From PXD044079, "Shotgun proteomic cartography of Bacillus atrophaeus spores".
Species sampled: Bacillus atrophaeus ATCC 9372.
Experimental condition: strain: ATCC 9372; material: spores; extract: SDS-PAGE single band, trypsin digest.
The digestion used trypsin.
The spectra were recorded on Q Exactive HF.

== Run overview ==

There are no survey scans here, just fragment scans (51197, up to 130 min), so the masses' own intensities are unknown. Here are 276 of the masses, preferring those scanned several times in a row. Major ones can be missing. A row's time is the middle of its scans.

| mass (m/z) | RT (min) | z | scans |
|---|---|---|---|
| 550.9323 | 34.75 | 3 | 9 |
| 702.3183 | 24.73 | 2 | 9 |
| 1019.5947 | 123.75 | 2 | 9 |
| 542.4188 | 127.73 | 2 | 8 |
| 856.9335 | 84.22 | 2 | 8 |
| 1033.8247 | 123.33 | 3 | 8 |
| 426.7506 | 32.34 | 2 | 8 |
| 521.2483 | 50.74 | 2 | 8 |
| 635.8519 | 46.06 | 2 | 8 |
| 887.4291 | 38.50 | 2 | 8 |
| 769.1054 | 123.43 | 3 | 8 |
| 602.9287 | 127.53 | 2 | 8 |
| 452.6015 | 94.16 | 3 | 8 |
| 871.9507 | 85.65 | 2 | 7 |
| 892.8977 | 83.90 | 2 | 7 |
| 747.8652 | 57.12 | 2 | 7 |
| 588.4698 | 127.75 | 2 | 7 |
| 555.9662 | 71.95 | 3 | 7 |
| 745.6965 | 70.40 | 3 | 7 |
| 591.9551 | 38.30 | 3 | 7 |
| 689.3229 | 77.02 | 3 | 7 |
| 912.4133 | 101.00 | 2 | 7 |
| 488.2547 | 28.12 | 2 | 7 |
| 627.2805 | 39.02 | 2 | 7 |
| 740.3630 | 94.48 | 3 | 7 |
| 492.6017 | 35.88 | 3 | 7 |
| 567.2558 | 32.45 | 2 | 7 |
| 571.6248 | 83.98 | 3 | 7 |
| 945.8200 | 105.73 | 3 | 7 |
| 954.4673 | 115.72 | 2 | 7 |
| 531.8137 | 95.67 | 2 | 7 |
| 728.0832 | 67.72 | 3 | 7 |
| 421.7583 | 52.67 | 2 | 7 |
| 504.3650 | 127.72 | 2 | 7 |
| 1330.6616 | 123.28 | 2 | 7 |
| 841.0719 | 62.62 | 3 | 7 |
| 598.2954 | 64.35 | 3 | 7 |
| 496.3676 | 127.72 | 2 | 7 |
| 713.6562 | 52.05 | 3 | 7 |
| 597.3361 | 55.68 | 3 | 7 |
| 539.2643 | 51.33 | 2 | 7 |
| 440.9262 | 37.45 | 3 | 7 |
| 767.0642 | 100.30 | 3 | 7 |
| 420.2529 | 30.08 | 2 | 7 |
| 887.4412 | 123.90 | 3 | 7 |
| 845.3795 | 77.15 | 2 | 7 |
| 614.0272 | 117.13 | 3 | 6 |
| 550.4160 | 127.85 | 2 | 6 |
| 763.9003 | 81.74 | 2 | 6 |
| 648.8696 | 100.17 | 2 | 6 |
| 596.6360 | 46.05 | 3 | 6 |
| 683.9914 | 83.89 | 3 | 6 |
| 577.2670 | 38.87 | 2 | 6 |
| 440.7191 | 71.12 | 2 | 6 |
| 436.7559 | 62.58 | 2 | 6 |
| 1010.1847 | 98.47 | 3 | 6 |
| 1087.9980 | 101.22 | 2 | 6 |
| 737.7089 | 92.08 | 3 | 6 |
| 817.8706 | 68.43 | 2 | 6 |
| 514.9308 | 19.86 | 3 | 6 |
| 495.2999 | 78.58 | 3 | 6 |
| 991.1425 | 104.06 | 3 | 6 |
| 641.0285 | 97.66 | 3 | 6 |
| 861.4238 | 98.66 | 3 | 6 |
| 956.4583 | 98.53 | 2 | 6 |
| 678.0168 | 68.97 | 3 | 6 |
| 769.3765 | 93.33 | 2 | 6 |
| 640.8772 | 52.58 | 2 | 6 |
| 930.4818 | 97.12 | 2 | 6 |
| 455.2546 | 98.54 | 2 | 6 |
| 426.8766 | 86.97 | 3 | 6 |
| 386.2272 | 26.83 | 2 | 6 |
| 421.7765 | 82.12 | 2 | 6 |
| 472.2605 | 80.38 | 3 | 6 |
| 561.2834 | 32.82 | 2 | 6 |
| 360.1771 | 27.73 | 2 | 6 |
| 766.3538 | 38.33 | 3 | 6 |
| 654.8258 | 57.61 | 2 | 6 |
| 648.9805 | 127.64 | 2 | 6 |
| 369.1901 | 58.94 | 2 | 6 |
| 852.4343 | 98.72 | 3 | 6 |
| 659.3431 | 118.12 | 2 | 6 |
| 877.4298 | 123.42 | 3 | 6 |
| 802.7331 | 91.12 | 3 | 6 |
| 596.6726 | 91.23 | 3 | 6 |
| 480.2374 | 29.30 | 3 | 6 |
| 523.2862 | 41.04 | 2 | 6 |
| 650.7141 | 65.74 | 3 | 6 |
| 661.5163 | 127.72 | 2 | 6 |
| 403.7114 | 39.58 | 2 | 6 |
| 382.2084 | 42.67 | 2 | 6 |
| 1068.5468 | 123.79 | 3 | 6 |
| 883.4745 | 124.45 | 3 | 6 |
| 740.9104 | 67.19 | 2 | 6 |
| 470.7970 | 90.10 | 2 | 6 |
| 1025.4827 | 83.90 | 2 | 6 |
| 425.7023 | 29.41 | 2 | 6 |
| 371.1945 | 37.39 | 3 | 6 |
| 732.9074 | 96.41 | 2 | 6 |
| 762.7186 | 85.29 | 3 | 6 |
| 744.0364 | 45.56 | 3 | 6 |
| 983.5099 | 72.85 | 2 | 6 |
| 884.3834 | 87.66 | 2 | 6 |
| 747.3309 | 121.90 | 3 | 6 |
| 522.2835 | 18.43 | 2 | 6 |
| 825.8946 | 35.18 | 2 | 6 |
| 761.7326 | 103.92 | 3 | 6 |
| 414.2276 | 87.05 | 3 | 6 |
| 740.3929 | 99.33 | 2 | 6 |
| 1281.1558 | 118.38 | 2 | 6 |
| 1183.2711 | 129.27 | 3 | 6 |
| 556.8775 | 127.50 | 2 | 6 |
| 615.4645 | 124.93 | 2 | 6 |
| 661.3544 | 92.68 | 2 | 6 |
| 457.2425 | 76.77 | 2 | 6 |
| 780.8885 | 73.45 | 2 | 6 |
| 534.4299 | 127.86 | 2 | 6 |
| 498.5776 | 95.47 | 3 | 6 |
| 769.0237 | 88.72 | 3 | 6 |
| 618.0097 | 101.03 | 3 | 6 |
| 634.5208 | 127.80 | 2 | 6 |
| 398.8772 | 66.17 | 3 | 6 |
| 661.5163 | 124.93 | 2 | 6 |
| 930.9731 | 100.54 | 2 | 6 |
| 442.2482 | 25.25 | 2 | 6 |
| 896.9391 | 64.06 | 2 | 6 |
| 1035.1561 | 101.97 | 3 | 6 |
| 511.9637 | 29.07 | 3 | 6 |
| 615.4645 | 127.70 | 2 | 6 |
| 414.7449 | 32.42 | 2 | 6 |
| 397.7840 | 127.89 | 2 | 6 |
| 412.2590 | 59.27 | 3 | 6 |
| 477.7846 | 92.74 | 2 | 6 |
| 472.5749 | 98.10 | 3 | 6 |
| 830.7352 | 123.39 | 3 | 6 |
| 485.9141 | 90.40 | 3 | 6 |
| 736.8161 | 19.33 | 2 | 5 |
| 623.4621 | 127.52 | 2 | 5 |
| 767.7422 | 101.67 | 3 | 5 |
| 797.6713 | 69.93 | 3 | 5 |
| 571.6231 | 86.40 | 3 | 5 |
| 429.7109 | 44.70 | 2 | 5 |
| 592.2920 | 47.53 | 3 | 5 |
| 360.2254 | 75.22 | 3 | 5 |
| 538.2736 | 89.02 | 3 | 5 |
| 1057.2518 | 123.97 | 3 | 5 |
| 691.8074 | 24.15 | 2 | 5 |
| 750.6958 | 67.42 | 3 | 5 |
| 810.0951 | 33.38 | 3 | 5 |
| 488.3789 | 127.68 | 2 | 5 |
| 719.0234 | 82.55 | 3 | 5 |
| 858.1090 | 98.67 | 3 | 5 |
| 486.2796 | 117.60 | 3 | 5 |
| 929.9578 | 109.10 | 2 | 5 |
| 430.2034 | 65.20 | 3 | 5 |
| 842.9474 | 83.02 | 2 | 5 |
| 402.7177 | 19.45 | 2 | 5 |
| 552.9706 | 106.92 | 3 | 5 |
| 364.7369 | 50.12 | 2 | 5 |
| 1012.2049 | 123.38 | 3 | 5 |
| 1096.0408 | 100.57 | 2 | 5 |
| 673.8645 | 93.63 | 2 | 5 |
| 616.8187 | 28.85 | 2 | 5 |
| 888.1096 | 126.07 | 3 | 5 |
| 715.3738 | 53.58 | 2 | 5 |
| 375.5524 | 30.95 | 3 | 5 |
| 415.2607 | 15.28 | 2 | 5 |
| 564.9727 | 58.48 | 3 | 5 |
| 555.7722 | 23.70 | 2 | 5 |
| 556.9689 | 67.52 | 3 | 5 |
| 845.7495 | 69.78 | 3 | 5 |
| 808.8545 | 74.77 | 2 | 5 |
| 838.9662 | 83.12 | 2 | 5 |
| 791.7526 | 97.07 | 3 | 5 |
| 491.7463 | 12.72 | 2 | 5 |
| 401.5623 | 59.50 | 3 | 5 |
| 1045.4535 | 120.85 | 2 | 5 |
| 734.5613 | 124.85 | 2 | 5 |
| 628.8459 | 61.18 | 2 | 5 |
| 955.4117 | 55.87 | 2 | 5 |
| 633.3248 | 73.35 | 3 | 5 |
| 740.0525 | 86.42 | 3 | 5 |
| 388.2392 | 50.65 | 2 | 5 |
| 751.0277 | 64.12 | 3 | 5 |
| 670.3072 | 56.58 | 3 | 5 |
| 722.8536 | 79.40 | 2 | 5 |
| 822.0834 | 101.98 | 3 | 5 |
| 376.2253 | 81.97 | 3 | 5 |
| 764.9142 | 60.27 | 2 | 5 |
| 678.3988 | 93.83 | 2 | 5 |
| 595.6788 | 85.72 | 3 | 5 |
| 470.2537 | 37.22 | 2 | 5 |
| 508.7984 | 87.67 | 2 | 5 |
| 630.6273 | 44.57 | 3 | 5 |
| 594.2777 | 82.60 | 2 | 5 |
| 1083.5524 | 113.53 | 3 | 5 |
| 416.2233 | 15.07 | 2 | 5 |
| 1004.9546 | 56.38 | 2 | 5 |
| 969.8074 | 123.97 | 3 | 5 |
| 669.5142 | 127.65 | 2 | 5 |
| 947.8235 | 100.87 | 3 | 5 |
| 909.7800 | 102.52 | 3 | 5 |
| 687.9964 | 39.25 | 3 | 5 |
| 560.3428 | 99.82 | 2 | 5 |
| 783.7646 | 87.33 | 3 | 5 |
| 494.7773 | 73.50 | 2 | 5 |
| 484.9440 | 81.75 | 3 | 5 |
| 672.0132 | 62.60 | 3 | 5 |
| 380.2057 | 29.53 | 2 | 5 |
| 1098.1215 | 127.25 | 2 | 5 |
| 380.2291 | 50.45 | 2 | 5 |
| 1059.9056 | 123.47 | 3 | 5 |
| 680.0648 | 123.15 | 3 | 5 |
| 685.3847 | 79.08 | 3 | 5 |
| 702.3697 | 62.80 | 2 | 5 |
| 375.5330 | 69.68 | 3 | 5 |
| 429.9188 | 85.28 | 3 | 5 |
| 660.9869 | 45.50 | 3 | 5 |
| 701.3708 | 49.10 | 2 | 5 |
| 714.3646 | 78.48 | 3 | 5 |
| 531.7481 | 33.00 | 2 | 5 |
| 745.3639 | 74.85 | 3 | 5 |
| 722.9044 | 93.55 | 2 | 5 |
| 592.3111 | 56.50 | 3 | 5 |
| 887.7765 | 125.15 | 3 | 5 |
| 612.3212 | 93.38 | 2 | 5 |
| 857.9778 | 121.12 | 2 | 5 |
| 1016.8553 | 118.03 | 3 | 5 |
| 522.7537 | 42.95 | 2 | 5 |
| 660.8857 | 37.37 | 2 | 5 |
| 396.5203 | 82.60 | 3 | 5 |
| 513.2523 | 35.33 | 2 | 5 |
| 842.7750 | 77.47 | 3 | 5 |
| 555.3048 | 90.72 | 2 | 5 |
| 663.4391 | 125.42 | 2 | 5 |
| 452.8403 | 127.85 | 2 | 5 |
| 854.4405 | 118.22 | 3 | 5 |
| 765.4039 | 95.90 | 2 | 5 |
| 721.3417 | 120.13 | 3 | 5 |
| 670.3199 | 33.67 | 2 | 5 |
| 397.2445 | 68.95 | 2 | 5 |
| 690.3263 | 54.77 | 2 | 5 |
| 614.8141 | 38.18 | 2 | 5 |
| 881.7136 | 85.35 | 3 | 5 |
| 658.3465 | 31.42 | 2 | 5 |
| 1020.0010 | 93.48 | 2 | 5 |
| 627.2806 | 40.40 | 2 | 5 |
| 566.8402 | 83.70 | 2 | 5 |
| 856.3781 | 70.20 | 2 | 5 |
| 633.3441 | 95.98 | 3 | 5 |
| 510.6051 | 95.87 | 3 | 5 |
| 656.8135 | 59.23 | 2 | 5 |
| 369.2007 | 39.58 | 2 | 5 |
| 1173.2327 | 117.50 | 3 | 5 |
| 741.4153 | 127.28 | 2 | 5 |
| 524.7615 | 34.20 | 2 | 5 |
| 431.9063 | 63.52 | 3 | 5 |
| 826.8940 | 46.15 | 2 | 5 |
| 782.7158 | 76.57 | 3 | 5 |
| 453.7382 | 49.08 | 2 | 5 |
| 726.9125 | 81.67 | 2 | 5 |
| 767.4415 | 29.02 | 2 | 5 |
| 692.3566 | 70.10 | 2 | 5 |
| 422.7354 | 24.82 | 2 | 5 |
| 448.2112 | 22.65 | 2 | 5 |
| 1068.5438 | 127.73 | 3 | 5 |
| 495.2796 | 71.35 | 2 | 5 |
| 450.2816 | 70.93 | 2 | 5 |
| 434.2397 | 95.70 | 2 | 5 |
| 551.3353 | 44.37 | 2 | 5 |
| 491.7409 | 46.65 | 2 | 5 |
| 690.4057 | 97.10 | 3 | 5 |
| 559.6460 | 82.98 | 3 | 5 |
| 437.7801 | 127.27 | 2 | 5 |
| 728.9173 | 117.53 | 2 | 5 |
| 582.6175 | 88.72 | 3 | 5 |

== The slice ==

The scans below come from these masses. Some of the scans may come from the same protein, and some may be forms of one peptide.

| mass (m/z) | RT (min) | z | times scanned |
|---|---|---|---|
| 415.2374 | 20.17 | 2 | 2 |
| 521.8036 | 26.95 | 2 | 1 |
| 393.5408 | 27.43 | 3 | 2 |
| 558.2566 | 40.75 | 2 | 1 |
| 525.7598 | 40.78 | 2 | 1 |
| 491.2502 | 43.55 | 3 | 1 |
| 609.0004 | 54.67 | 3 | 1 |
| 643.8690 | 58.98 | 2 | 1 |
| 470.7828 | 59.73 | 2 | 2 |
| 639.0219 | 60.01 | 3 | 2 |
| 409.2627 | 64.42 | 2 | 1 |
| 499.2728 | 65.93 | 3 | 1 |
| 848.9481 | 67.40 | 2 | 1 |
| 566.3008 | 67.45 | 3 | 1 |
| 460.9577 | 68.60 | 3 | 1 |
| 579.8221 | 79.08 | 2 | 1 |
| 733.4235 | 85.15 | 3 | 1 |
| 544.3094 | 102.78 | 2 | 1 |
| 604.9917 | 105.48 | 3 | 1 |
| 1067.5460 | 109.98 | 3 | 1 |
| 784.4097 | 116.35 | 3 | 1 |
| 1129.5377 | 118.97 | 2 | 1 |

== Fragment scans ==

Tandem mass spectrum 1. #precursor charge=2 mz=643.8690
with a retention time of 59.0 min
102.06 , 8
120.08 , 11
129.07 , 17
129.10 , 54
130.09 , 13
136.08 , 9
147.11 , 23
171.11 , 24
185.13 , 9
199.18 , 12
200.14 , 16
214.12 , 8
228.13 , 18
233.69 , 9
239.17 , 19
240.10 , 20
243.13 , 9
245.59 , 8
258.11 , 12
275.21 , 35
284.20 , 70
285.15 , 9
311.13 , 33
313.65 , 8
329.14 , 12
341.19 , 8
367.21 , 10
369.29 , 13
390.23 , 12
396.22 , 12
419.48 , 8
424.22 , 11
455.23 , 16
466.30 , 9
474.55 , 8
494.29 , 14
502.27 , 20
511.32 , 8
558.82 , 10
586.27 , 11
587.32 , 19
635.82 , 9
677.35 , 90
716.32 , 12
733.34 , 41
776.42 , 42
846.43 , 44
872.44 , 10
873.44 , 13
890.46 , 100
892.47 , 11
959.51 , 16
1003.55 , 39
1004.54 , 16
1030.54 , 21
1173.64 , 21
Fragment ions:
147.11	y1
275.21	y2
390.23	y3
677.35	y6
776.42	y7
890.46	y8
1003.55	y9
502.27	y9^2
558.82	y10^2
1173.64	y11
587.32	y11^2
171.11	b2
284.20	b3
511.32	b5
129.10	y1-H2O
130.09	y1-NH3
872.44	y8-H2O
873.44	y8-NH3
494.29	b5-NH3
200.14	internal-LN-CO
214.12	internal-NV
228.13	internal-LN
102.06	Imm-E
Possible peptides:
1) IGLLNVGTEDKK: 99%

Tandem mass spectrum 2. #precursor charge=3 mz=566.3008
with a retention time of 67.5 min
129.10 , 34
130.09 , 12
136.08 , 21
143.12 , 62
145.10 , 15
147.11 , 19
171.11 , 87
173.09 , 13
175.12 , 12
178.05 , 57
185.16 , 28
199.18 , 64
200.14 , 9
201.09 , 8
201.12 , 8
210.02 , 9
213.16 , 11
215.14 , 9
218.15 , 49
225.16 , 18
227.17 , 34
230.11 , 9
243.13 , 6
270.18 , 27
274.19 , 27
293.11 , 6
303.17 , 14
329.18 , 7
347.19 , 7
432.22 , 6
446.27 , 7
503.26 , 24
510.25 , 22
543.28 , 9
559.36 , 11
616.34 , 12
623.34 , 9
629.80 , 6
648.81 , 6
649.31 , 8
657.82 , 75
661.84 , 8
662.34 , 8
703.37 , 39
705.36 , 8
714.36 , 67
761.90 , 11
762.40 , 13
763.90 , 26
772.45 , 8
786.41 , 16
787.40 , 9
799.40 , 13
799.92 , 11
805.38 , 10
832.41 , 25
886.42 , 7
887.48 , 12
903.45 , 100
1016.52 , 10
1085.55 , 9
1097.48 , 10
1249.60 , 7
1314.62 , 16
Fragment ions:
147.11	y1
218.15	y2
347.19	y3
510.25	y4
623.34	y5
786.41	y6
1085.55	y9
543.28	y9^2
1314.62	y12
657.82	y12^2
714.36	y13^2
763.90	y14^2
799.40	y15^2
171.11	b2
270.18	b3
129.10	y1-H2O
130.09	y1-NH3
200.14	y2-H2O
201.12	y2-NH3
329.18	y3-H2O
648.81	y12-H2O^2
649.31	y12-NH3^2
705.36	y13-H2O^2
143.12	a2
173.09	internal-EA-CO
185.16	internal-VL-CO
201.09	internal-EA
213.16	internal-VL
293.11	internal-YE
136.08	Imm-Y
Possible peptides:
1) VAVLGGDGNKYIYEAK: 99%
Likely co-fragmented peptide: LLAESIAEGAR, charge 2, m/z 565.31; its peaks: y1 175.12, b2 227.17, y3 303.17, y4 432.22, y5 503.26, y6 616.34, y7 703.37, y8 832.41, y9 903.45

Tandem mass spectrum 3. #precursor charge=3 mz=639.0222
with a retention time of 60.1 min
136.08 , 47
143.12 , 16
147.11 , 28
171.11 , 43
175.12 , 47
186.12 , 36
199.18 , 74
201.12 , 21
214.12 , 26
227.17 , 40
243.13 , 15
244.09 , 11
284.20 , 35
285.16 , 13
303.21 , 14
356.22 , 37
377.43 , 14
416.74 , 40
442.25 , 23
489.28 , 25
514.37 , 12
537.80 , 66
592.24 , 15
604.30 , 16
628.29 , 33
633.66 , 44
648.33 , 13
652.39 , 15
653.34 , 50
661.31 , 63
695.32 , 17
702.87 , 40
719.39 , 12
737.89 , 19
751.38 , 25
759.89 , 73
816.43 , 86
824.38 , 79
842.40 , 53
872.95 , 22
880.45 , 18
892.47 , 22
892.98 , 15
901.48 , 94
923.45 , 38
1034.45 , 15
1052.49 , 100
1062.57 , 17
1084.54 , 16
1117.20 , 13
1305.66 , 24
Compared with scan 1, the neutral mass is about 628.32 Da heavier. The peaks in common include scan 1's b2, b3 and y1. Shifted by that mass, divided by the ion's charge: scan 1's y6 to 1305.66 (y12 here), y9^2 to 816.43 (y15^2 here), y11^2 to 901.48 (y17^2 here).
Fragment ions:
147.11	y1
1305.66	y12
653.34	y12^2
702.87	y13^2
759.89	y14^2
816.43	y15^2
901.48	y17^2
171.11	b2
284.20	b3
751.38	y14-NH3^2
143.12	a2
Possible peptides:
1) IGLLNVGTEDKKGNDLTK: 90%
Likely co-fragmented peptide: IIEVYGPESSGK, charge 2, m/z 639.83; its peaks: b2 227.17, b3 356.22, y6 604.30, y8 824.38, y9 923.45, y10 1052.49

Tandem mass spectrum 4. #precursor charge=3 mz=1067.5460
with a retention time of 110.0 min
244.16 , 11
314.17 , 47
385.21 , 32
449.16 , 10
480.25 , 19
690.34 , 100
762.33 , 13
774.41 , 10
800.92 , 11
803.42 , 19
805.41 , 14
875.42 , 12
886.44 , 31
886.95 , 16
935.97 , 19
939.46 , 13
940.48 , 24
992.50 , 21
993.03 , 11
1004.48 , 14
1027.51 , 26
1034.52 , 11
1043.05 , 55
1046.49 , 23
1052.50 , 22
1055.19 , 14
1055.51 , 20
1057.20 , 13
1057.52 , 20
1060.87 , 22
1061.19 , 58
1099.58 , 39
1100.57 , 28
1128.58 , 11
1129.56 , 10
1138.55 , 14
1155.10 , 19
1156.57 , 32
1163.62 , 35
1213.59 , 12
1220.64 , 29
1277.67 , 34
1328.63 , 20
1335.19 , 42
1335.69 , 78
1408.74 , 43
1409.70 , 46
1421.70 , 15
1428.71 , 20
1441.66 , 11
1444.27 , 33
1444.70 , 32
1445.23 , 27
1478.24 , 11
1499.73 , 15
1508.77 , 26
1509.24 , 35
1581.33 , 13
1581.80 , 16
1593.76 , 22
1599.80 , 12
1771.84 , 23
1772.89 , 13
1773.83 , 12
Fragment ions:
690.34	y6
803.42	y7
940.48	y8
1027.51	y9
1156.57	y10
1599.80	y14
886.44	y16^2
935.97	y17^2
992.50	y18^2
1043.05	y19^2
1099.58	y20^2
1163.62	y21^2
1277.67	y23^2
1335.19	y24^2
1408.74	y25^2
1508.77	y27^2
314.17	b3
385.21	b4
762.33	b7
875.42	b8
1138.55	y10-H2O
1581.80	y14-H2O
1034.52	y19-NH3^2
1155.10	y21-NH3^2
1499.73	y27-H2O^2
1335.69	y24^2 13C
Possible peptides:
1) AIEAFDDLQITLVGDKTTIESHLPTTSER: 99%

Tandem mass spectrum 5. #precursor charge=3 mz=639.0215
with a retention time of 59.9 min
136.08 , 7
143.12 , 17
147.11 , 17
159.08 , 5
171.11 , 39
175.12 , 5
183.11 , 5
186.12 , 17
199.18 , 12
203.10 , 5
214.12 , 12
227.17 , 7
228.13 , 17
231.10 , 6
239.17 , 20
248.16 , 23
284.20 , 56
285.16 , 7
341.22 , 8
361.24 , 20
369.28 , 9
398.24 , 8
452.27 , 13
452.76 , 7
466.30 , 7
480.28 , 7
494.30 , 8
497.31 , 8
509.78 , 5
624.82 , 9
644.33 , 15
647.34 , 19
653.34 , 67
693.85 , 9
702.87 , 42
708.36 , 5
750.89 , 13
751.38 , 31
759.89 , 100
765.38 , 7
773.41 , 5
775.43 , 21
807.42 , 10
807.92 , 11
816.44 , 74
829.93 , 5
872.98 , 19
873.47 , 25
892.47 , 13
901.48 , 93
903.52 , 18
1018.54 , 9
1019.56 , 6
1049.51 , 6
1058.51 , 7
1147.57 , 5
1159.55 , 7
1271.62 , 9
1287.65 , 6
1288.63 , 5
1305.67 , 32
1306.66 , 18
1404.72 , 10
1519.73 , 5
The same precursor as scan 3 and at about the same time. Shared peaks include scan 3's b3, y1, y12, y12^2, y13^2, y14^2, y15^2 and y17^2.
Fragment ions:
147.11	y1
248.16	y2
361.24	y3
647.34	y6
775.43	y7
903.52	y8
452.27	y8^2
1018.54	y9
509.78	y9^2
624.82	y11^2
1305.67	y12
653.34	y12^2
1404.72	y13
702.87	y13^2
759.89	y14^2
816.44	y15^2
872.98	y16^2
901.48	y17^2
171.11	b2
284.20	b3
1287.65	y12-H2O
1288.63	y12-NH3
644.33	y12-H2O^2
693.85	y13-H2O^2
750.89	y14-H2O^2
751.38	y14-NH3^2
807.42	y15-H2O^2
807.92	y15-NH3^2
892.47	y17-H2O^2
494.30	b5-NH3
143.12	a2
159.08	internal-GT
186.12	internal-KG
199.18	internal-LL-CO
203.10	internal-TE-CO
214.12	internal-NV
227.17	internal-LL
228.13	internal-LN
231.10	internal-TE
341.22	internal-LLN
398.24	internal-GLLN
Possible peptides:
1) IGLLNVGTEDKKGNDLTK: 99%

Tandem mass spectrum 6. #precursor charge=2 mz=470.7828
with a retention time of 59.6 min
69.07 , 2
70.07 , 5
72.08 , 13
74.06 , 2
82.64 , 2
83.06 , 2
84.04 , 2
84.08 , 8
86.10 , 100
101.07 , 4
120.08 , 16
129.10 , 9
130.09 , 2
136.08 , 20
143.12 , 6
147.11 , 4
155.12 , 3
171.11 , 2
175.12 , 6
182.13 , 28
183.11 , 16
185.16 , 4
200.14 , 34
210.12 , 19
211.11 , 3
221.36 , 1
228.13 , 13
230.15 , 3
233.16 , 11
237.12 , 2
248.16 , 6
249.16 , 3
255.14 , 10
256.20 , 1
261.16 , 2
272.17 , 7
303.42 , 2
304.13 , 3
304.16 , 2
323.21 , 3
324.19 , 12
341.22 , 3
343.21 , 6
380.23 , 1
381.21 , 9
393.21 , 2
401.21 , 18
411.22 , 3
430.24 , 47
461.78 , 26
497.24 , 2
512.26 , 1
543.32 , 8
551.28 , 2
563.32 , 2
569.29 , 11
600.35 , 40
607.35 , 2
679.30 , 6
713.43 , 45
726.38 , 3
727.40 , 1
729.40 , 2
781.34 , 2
Fragment ions:
175.12	y1
272.17	y2
343.21	y3
430.24	y4
543.32	y5
600.35	y6
713.43	y7
228.13	b2
341.22	b3
255.14	y2-NH3
210.12	b2-H2O
211.11	b2-NH3
323.21	b3-H2O
324.19	b3-NH3
380.23	b4-H2O
381.21	b4-NH3
101.07	a1
200.14	a2
461.78	precursor-H2O^2
143.12	internal-LG-CO
171.11	internal-LG
70.07	Imm-P
72.08	Imm-V
84.04	Imm-Q-NH3
86.10	Imm-L/I
Possible peptides:
1) QVLGISAPR: 99%

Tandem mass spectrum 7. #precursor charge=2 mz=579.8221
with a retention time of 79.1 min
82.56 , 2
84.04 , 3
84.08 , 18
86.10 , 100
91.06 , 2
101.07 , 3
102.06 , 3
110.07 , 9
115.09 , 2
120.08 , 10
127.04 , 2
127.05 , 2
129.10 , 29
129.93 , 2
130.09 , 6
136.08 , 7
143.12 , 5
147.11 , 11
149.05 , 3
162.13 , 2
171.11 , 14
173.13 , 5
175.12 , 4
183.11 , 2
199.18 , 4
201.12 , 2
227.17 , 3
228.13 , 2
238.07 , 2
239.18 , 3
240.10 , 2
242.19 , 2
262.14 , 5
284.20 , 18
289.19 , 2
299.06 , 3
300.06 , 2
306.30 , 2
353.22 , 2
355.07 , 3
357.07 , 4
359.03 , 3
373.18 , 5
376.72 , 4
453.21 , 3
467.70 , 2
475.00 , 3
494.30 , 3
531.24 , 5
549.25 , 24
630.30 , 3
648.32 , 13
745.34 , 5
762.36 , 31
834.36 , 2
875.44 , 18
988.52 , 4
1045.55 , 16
Against scan 1, the neutral mass is about 128.09 Da lighter. The peaks in common include scan 1's b2, b3 and y1. Moved by the same mass: scan 1's y3 to 262.14 (y2 here), y6 to 549.25 (y5 here), y7 to 648.32 (y6 here), y8 to 762.36 (y7 here), y9 to 875.44 (y8 here).
Fragment ions:
147.11	y1
262.14	y2
549.25	y5
648.32	y6
762.36	y7
875.44	y8
1045.55	y10
171.11	b2
284.20	b3
129.10	y1-H2O
130.09	y1-NH3
531.24	y5-H2O
745.34	y7-NH3
494.30	b5-NH3
143.12	a2
199.18	internal-LL-CO
227.17	internal-LL
228.13	internal-LN
84.04	Imm-E-H2O
84.08	Imm-K-NH3
86.10	Imm-L/I
102.06	Imm-E
Possible peptides:
1) IGLLNVGTEDK: 99%

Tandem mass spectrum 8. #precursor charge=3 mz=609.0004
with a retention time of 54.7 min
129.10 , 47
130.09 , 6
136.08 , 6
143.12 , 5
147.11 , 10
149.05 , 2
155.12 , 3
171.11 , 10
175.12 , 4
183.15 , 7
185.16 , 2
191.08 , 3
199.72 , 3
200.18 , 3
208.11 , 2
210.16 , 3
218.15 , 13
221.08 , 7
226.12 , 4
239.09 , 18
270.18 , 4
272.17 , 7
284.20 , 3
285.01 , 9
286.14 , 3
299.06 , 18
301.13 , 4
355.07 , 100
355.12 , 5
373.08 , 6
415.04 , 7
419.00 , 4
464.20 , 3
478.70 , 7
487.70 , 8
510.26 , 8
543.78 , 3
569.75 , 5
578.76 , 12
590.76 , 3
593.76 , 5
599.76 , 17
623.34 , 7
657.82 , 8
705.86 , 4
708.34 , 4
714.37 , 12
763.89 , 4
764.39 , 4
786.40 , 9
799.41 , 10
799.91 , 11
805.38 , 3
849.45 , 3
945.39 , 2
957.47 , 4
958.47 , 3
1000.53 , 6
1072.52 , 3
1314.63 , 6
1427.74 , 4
Compared with scan 2, the neutral mass is about 128.10 Da heavier. The peaks in common include scan 2's y4, y5, y6, y12, y12^2, y13^2, y14^2 and y15^2.
Fragment ions:
147.11	y1
218.15	y2
510.26	y4
623.34	y5
786.40	y6
1314.63	y12
657.82	y12^2
1427.74	y13
714.37	y13^2
763.89	y14^2
799.41	y15^2
129.10	y1-H2O
130.09	y1-NH3
705.86	y13-NH3^2
210.16	b2-H2O
200.18	a2
270.18	internal-VAV
284.20	internal-AVL
136.08	Imm-Y
764.39	y14^2 13C
799.91	y15^2 13C
Possible peptides:
1) KVAVLGGDGNKYIYEAK: 99%

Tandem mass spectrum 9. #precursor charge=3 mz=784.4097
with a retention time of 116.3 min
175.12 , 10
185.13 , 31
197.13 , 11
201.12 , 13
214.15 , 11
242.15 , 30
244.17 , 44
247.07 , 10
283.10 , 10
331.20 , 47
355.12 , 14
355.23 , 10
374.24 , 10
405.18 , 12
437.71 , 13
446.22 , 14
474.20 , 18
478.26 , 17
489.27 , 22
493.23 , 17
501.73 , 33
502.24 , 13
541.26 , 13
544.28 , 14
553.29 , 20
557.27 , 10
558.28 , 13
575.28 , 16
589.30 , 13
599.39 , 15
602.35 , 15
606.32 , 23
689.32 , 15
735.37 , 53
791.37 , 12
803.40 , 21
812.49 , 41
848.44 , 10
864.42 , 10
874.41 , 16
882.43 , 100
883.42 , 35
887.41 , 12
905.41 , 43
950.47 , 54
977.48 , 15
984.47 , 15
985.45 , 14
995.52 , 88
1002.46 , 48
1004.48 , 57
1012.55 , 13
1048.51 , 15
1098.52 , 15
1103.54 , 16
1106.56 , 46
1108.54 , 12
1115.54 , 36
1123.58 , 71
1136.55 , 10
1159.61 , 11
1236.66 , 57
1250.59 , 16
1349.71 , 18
Fragment ions:
244.17	y2
331.20	y3
478.26	y4
606.32	y5
735.37	y6
882.43	y7
995.52	y8
1123.58	y9
1236.66	y10
247.07	b2
575.28	b5
689.32	b6
874.41	b8
437.71	b8^2
1002.46	b9
501.73	b9^2
1115.54	b10
558.28	b10^2
589.30	y5-NH3
864.42	y7-H2O
1106.56	y9-NH3
553.29	y9-H2O^2
557.27	b5-H2O
985.45	b9-NH3
493.23	b9-NH3^2
1098.52	b10-NH3
201.12	internal-TV
214.15	internal-QI-CO
242.15	internal-QI
355.23	internal-QII
405.18	internal-FEQ
Possible peptides:
1) MDKTVNGQQIIQLFEQFSPK: 99%

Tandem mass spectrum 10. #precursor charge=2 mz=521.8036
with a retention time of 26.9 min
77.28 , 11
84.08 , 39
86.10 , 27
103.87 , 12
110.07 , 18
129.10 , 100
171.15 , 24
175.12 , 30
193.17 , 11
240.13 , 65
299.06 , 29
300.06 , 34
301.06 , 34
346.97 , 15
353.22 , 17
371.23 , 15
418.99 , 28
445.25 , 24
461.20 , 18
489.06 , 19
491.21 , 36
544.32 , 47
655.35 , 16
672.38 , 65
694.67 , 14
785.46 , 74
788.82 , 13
Fragment ions:
175.12	y1
445.25	y4
544.32	y5
672.38	y6
785.46	y7
371.23	b3
655.35	y6-NH3
240.13	b2-H2O
353.22	b3-H2O
84.08	Imm-K-NH3
86.10	Imm-L/I
Possible peptides:
1) EKLQVNGVR: 99%

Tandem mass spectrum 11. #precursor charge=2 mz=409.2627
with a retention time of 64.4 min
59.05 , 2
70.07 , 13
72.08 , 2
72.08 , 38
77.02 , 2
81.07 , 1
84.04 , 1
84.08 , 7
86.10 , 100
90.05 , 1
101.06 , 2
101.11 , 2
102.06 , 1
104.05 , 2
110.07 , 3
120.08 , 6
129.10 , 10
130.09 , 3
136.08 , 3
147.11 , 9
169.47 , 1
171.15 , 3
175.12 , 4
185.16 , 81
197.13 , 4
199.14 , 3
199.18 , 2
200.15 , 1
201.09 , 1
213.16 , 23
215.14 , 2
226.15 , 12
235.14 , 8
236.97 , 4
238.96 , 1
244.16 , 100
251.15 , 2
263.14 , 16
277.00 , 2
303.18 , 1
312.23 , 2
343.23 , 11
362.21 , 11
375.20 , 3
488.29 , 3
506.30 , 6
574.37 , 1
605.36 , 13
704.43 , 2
Fragment ions:
147.11	y1
244.16	y2
343.23	y3
506.30	y4
605.36	y5
303.18	y5^2
704.43	y6
213.16	b2
312.23	b3
574.37	b5
129.10	y1-H2O
130.09	y1-NH3
226.15	y2-H2O
185.16	a2
171.15	internal-VV-CO
197.13	internal-VP
199.14	internal-VV
235.14	internal-VY-CO
263.14	internal-VY
362.21	internal-VVY
70.07	Imm-P
72.08	Imm-V
84.08	Imm-K-NH3
86.10	Imm-L/I
101.11	Imm-K
136.08	Imm-Y
Possible peptides:
1) LVVYVPK: 99%

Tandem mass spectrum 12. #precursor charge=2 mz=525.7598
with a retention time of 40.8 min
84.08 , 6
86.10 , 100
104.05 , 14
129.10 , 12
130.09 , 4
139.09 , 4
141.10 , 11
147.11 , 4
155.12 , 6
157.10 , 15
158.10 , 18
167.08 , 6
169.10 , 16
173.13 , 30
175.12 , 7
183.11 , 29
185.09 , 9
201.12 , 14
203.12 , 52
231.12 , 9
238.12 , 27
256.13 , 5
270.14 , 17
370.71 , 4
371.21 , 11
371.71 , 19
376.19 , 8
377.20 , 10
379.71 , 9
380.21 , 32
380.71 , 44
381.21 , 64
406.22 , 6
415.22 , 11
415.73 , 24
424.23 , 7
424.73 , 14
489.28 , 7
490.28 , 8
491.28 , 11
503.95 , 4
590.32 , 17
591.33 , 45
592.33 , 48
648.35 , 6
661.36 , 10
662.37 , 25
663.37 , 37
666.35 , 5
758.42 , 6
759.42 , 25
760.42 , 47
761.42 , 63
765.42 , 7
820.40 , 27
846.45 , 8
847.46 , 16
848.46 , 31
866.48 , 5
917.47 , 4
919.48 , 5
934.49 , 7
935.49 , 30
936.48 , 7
Fragment ions:
147.11	y1
648.35	y6
820.40	y8
919.48	y9
231.12	b2
129.10	y1-H2O
130.09	y1-NH3
203.12	a2
84.08	Imm-K-NH3
104.05	Imm-M
Possible peptides:
1) MVGDSESVVK: 90%

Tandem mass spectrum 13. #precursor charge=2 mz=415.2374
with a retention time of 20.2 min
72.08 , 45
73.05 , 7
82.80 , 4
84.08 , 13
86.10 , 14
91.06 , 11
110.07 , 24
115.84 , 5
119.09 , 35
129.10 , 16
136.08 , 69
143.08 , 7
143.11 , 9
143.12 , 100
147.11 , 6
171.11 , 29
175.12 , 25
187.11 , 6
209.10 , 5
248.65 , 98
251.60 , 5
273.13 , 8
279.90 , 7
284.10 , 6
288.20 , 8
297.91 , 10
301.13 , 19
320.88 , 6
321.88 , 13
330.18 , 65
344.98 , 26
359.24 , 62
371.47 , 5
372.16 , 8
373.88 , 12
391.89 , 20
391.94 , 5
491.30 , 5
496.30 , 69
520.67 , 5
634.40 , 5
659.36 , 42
Fragment ions:
175.12	y1
288.20	y2
359.24	y3
496.30	y4
248.65	y4^2
659.36	y5
330.18	y5^2
171.11	b2
143.12	a2
209.10	internal-HA
273.13	internal-YH-CO
301.13	internal-YH
372.16	internal-YHA
72.08	Imm-V
86.10	Imm-L/I
110.07	Imm-H
136.08	Imm-Y
Possible peptides:
1) AVYHAIR: 99%

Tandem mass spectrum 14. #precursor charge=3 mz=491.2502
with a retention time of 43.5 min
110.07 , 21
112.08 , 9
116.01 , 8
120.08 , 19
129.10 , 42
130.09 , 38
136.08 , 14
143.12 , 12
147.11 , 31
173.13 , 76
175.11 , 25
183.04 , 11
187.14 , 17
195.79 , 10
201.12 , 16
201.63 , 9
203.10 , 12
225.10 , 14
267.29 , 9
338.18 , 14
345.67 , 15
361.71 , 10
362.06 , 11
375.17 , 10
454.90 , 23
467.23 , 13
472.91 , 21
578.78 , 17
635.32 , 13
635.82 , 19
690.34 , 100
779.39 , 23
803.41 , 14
Fragment ions:
690.34	y6
345.67	y6^2
578.78	y10^2
635.32	y11^2
203.10	b2
175.11	a2
338.18	internal-SHL
467.23	internal-IESH
110.07	Imm-H
Possible peptides:
1) TTIESHLPTTSER: 90%

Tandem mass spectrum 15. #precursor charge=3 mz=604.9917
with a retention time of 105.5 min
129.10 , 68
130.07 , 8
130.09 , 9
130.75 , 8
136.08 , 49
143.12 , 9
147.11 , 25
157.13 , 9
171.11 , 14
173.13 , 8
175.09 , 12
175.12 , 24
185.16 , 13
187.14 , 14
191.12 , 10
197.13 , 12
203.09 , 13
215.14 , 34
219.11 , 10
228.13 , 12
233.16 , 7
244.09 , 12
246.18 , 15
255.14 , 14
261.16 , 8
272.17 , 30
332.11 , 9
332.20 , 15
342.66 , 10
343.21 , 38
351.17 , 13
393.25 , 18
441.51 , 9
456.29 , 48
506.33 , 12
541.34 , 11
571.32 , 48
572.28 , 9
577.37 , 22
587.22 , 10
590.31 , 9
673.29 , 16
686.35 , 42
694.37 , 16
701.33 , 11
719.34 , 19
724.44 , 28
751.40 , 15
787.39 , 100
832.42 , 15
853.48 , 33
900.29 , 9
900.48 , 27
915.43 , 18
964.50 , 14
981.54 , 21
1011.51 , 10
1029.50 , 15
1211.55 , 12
Fragment ions:
147.11	y1
246.18	y2
393.25	y3
197.13	y3^2
506.33	y4
577.37	y5
724.44	y6
853.48	y7
981.54	y8
719.34	b6
832.42	b7
129.10	y1-H2O
130.09	y1-NH3
964.50	y8-NH3
701.33	b6-H2O
351.17	b6-H2O^2
332.20	internal-FAL
Possible peptides:
1) LKDNM[+15.9949]TLQEFALFVK: 99%
Likely co-fragmented peptide: MAVQDAGLEITDDIAPR, charge 3, m/z 605.64; its peaks: y1 175.12, b2 203.09, y2 272.17, y3 343.21, y4 456.29, y5 571.32, b7 673.29, y6 686.35, y7 787.39, y8 900.48, b9 915.43

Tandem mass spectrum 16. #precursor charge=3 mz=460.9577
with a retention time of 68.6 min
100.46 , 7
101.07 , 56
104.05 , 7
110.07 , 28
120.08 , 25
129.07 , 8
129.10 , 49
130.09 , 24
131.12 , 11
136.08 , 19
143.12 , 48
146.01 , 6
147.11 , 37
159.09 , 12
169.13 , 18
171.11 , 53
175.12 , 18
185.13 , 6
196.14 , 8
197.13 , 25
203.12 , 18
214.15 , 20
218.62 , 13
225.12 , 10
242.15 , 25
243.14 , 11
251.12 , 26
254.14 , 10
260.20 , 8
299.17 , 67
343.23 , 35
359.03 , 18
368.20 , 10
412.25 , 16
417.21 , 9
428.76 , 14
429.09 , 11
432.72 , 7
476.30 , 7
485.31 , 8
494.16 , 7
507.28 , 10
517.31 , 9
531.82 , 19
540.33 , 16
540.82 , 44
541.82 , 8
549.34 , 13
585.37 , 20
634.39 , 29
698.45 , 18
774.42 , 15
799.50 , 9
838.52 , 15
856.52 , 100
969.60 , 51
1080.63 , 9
Fragment ions:
147.11	y1
343.23	y3
585.37	y5
698.45	y6
799.50	y7
856.52	y8
428.76	y8^2
969.60	y9
485.31	y9^2
549.34	y10^2
634.39	y12^2
171.11	b2
412.25	b4
129.10	y1-H2O
130.09	y1-NH3
838.52	y8-H2O
476.30	y9-H2O^2
1080.63	y10-NH3
540.33	y10-H2O^2
540.82	y10-NH3^2
143.12	a2
169.13	internal-PV-CO
197.13	internal-PV
214.15	internal-LQ-CO
242.15	internal-LQ
243.14	internal-NK
299.17	internal-GLQ
101.07	Imm-Q
Possible peptides:
1) IGLQIGTLNKPVK: 99%

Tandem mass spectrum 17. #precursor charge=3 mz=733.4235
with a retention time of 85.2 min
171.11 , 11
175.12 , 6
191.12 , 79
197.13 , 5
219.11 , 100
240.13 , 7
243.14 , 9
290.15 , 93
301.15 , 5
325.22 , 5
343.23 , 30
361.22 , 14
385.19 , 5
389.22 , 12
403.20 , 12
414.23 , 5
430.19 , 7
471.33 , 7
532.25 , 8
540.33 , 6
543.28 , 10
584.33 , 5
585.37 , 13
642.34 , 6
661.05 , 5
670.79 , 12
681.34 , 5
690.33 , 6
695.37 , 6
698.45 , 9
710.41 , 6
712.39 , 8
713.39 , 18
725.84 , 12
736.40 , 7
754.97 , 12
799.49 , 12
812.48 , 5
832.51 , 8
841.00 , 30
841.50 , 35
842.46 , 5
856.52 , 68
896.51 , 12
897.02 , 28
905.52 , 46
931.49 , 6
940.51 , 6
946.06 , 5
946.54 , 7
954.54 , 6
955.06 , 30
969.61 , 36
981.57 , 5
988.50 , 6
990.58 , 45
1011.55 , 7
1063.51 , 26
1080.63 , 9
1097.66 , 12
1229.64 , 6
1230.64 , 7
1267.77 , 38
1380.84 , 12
Relative to scan 16, this peptide measures about 817.40 Da heavier. Shared peaks include that scan's y3, y5, y6, y7, y8 and y9. Shifted by that mass: that scan's b2 to 988.50 (b10 here), b4 to 1229.64 (b12 here).
Fragment ions:
343.23	y3
471.33	y4
585.37	y5
698.45	y6
799.49	y7
856.52	y8
969.61	y9
1097.66	y10
1267.77	y12
1380.84	y13
754.97	y14^2
812.48	y15^2
841.00	y16^2
905.52	y17^2
955.06	y18^2
990.58	y19^2
219.11	b2
290.15	b3
389.22	b4
931.49	b9
988.50	b10
1229.64	b12
325.22	y3-H2O
1080.63	y10-NH3
540.33	y10-H2O^2
896.51	y17-H2O^2
897.02	y17-NH3^2
946.06	y18-H2O^2
946.54	y18-NH3^2
981.57	y19-H2O^2
191.12	a2
361.22	a4
171.11	internal-AV
197.13	internal-PV
243.14	internal-NK
301.15	internal-GDK
414.23	internal-GDKI
430.19	internal-EGDK
841.50	y16^2 13C
1230.64	b12 13C
Possible peptides:
1) AFAVEGDKIGLQIGTLNKPVK: 99%

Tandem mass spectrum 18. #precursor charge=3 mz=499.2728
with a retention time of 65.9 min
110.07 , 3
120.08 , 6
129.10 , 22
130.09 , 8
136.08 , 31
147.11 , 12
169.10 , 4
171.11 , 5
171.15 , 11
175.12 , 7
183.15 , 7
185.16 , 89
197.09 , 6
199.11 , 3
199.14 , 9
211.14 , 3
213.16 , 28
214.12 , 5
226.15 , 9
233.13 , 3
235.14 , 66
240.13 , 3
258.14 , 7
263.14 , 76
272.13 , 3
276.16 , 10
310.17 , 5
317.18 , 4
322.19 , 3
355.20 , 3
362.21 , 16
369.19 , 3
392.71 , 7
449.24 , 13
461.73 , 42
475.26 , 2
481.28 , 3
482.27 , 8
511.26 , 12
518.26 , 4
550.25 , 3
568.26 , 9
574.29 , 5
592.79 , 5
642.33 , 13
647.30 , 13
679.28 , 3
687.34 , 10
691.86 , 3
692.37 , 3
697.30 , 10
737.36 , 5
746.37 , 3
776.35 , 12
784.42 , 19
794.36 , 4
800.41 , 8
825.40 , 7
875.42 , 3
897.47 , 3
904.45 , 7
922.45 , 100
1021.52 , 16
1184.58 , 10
Relative to scan 11, the neutral mass is about 678.29 Da heavier. Shared peaks include scan 11's b2 and y1. Shifted by that mass, divided by the ion's charge: scan 11's y2 to 922.45 (y7 here), y3 to 1021.52 (y8 here), y4 to 1184.58 (y9 here), y5^2 to 642.33 (y10^2 here).
Fragment ions:
147.11	y1
276.16	y2
568.26	y4
697.30	y5
825.40	y6
922.45	y7
461.73	y7^2
1021.52	y8
511.26	y8^2
1184.58	y9
592.79	y9^2
642.33	y10^2
691.86	y11^2
213.16	b2
129.10	y1-H2O
130.09	y1-NH3
258.14	y2-H2O
550.25	y4-H2O
185.16	a2
171.15	internal-VV-CO
199.14	internal-VV
226.15	internal-PK
235.14	internal-VY-CO
263.14	internal-VY
355.20	internal-PKE
362.21	internal-VVY
518.26	internal-PKEY
647.30	internal-PKEYE
776.35	internal-PKEYEE
136.08	Imm-Y
Possible peptides:
1) LVVYVPKEYEEK: 99%

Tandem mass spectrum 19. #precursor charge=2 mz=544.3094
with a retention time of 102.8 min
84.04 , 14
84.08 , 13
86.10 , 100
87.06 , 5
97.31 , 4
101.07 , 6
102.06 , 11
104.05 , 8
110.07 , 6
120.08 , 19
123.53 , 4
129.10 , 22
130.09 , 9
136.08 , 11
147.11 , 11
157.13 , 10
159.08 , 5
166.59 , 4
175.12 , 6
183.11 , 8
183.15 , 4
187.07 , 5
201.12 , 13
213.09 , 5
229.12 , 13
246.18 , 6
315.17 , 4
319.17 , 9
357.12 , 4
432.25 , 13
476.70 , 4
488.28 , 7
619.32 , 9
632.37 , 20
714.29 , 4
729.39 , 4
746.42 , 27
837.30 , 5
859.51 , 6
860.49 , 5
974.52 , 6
Fragment ions:
175.12	y1
319.17	y3
432.25	y4
632.37	y6
746.42	y7
859.51	y8
974.52	y9
229.12	b2
729.39	y7-NH3
201.12	a2
315.17	internal-INS
86.10	Imm-L/I
87.06	Imm-N
Possible peptides:
1) LDINSLIGSR: 99%

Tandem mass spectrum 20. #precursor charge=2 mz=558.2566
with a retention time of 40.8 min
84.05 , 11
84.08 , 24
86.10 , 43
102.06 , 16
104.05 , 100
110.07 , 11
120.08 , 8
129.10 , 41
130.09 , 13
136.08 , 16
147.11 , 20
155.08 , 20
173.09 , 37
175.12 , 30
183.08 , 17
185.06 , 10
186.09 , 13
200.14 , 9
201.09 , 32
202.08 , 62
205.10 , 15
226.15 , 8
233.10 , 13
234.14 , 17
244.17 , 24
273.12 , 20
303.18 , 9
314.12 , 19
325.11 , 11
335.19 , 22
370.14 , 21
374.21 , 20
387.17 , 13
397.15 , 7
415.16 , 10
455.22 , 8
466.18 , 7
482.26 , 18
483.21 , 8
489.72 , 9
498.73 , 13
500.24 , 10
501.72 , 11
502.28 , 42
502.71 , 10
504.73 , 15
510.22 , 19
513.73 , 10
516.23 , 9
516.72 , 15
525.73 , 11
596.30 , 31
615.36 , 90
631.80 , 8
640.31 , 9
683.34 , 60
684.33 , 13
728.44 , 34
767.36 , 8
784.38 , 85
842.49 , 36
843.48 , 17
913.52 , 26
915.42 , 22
Fragment ions:
147.11	y1
234.14	y2
335.19	y3
482.26	y4
596.30	y5
683.34	y6
784.38	y7
915.42	y8
201.09	b2
129.10	y1-H2O
130.09	y1-NH3
767.36	y7-NH3
183.08	b2-H2O
314.12	b3-H2O
415.16	b4-H2O
102.06	a1
173.09	a2
84.05	Imm-E-H2O
84.08	Imm-K-NH3
104.05	Imm-M
120.08	Imm-F
Possible peptides:
1) EAMTSNFTSK: 99%
Likely co-fragmented peptide: SNANILQAQR, charge 2, m/z 557.80; its peaks: y1 175.12, b2 202.08, b3 273.12, y2 303.18, y3 374.21, y5 615.36, y6 728.44, y8 913.52

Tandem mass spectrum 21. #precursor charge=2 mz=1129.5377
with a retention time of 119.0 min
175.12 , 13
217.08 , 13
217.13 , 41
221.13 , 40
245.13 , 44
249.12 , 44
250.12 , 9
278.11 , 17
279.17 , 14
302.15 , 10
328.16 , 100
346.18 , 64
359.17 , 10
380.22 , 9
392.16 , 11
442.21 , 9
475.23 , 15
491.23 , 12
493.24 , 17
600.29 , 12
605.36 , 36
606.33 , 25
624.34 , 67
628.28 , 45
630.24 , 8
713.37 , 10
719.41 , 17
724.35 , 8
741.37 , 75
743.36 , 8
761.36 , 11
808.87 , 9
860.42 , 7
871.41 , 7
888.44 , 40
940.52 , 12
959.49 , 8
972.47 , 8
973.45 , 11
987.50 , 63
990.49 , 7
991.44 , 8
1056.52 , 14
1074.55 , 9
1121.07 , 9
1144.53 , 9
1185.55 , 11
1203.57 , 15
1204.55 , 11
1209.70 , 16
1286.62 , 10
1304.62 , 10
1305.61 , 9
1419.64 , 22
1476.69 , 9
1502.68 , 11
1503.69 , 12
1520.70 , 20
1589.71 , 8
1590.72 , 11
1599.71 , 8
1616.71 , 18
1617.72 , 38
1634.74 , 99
Fragment ions:
279.17	y2
380.22	y3
624.34	y5
278.11	b2
392.16	b3
491.23	b4
628.28	b5
741.37	b6
888.44	b7
987.50	b8
1074.55	b9
1203.57	b10
1304.62	b11
1419.64	b12
1520.70	b13
1634.74	b14
606.33	y5-H2O
724.35	b6-NH3
871.41	b7-NH3
1056.52	b9-H2O
1185.55	b10-H2O
1286.62	b11-H2O
1502.68	b13-H2O
1503.69	b13-NH3
1616.71	b14-H2O
1617.72	b14-NH3
808.87	b14-H2O^2
250.12	a2
600.29	a5
713.37	a6
217.08	internal-SE
217.13	internal-PF-CO
221.13	internal-FT-CO
245.13	internal-PF
249.12	internal-FT
328.16	internal-PFT-H2O
346.18	internal-PFT
359.17	internal-NPF
493.24	internal-PFTF
Possible peptides:
1) NYNVHIFVSETDTNPFTFL: 99%

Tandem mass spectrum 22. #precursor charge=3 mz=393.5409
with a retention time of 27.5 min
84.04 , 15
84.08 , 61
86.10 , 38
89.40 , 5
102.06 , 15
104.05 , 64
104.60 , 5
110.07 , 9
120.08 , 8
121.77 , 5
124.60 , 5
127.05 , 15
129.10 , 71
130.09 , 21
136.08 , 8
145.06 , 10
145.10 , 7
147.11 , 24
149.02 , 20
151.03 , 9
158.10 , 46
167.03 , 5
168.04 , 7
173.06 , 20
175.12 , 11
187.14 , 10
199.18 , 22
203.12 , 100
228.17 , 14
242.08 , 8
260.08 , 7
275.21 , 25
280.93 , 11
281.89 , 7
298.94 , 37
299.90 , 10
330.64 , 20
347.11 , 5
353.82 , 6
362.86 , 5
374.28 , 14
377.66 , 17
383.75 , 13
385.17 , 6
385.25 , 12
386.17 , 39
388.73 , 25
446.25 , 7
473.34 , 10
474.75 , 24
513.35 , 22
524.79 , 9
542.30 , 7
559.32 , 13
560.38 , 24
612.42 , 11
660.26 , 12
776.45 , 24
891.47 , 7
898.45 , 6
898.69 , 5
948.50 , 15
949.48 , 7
Compared with scan 12, the neutral mass is about 128.10 Da heavier. Shared peaks include that scan's y1. Moved by the same mass: scan 12's y6 to 776.45 (y7 here), y8 to 948.50 (y9 here).
Fragment ions:
147.11	y1
275.21	y2
374.28	y3
473.34	y4
560.38	y5
776.45	y7
388.73	y7^2
891.47	y8
948.50	y9
474.75	y9^2
129.10	y1-H2O
130.09	y1-NH3
203.12	a2
242.08	internal-GDS-H2O
260.08	internal-GDS
84.04	Imm-E-H2O
84.08	Imm-K-NH3
102.06	Imm-E
104.05	Imm-M
Possible peptides:
1) MVGDSESVVKK: 99%

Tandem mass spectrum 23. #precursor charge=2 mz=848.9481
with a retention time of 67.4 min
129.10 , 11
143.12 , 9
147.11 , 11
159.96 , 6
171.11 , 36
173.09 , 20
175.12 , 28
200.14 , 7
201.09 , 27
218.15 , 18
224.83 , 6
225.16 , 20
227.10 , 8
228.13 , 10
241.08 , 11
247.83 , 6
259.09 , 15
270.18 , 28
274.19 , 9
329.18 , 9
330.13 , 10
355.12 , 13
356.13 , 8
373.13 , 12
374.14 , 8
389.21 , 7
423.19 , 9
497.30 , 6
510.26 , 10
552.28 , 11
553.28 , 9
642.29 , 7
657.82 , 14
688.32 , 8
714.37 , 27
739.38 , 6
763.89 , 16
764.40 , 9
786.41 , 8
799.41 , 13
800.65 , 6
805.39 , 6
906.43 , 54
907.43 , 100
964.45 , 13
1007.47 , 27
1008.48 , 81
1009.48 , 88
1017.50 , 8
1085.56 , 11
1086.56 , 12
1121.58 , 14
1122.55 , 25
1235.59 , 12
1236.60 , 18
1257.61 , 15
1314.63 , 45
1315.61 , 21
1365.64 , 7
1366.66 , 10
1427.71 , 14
The same neutral mass as scan 2, at another charge and at about the same time. Recurring here: scan 2's y4, y6, y9, y12, y12^2, y13^2, y14^2 and y15^2.
Fragment ions:
147.11	y1
218.15	y2
510.26	y4
786.41	y6
1085.56	y9
1257.61	y11
1314.63	y12
657.82	y12^2
1427.71	y13
714.37	y13^2
763.89	y14^2
799.41	y15^2
171.11	b2
270.18	b3
129.10	y1-H2O
200.14	y2-H2O
329.18	y3-H2O
143.12	a2
228.13	internal-LGG
1086.56	y9 13C
Possible peptides:
1) VAVLGGDGNKYIYEAK: 99%

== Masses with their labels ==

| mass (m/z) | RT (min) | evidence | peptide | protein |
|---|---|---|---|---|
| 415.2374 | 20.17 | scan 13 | AVYHAIR | plsX |
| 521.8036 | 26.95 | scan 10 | EKLQVNGVR | GTP cyclohydrolase 1 type 2 homolog (A0ABM5LZ70) |
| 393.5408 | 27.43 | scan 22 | MVGDSESVVKK | GTP cyclohydrolase 1 type 2 homolog (A0ABM5LZ70) |
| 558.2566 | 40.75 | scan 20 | EAMTSNFTSK | plsX |
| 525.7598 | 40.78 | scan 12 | MVGDSESVVK | GTP cyclohydrolase 1 type 2 homolog (A0ABM5LZ70) |
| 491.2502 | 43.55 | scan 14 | TTIESHLPTTSER | plsX |
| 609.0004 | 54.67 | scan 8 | KVAVLGGDGNKYIYEAK | GTP cyclohydrolase 1 type 2 homolog (A0ABM5LZ70) |
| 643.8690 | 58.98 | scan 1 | IGLLNVGTEDKK | plsX |
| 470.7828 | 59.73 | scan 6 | QVLGISAPR | plsX |
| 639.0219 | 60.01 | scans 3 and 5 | IGLLNVGTEDKKGNDLTK | plsX |
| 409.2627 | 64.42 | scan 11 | LVVYVPK | GTP cyclohydrolase 1 type 2 homolog (A0ABM5LZ70) |
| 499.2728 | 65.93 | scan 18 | LVVYVPKEYEEK | GTP cyclohydrolase 1 type 2 homolog (A0ABM5LZ70) |
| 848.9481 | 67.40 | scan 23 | VAVLGGDGNKYIYEAK | GTP cyclohydrolase 1 type 2 homolog (A0ABM5LZ70) |
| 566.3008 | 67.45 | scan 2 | VAVLGGDGNKYIYEAK | GTP cyclohydrolase 1 type 2 homolog (A0ABM5LZ70) |
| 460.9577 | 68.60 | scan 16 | IGLQIGTLNKPVK | GTP cyclohydrolase 1 type 2 homolog (A0ABM5LZ70) |
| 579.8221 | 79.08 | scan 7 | IGLLNVGTEDK | plsX |
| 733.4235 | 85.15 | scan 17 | AFAVEGDKIGLQIGTLNKPVK | GTP cyclohydrolase 1 type 2 homolog (A0ABM5LZ70) |
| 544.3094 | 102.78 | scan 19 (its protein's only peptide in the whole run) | LDINSLIGSR | Uncharacterized protein (A0ABN3Z7F8) (rests on one peptide) |
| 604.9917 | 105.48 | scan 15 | LKDNM[+15.9949]TLQEFALFVK | GTP cyclohydrolase 1 type 2 homolog (A0ABM5LZ70) |
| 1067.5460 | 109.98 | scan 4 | AIEAFDDLQITLVGDKTTIESHLPTTSER | plsX |
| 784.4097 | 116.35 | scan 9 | MDKTVNGQQIIQLFEQFSPK | GTP cyclohydrolase 1 type 2 homolog (A0ABM5LZ70) |
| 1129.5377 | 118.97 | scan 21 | NYNVHIFVSETDTNPFTFL | GTP cyclohydrolase 1 type 2 homolog (A0ABM5LZ70) |

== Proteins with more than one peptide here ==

- Scans 1, 3, 4, 5, 6, 7, 13, 14 and 20: 8 peptides of Phosphate acyltransferase (plsX, A0ABM5LW59). These scans cover residues 24-52, 164-190, 247-256 and 301-307 of its 332 residues.
- Scans 2, 8, 9, 10, 11, 12, 15, 16, 17, 18, 21, 22 and 23: 12 peptides of GTP cyclohydrolase 1 type 2 homolog (BATR1942_10895, A0ABM5LZ70). These scans cover residues 1-41, 140-151, 251-301 and 355-373 of its 373 residues.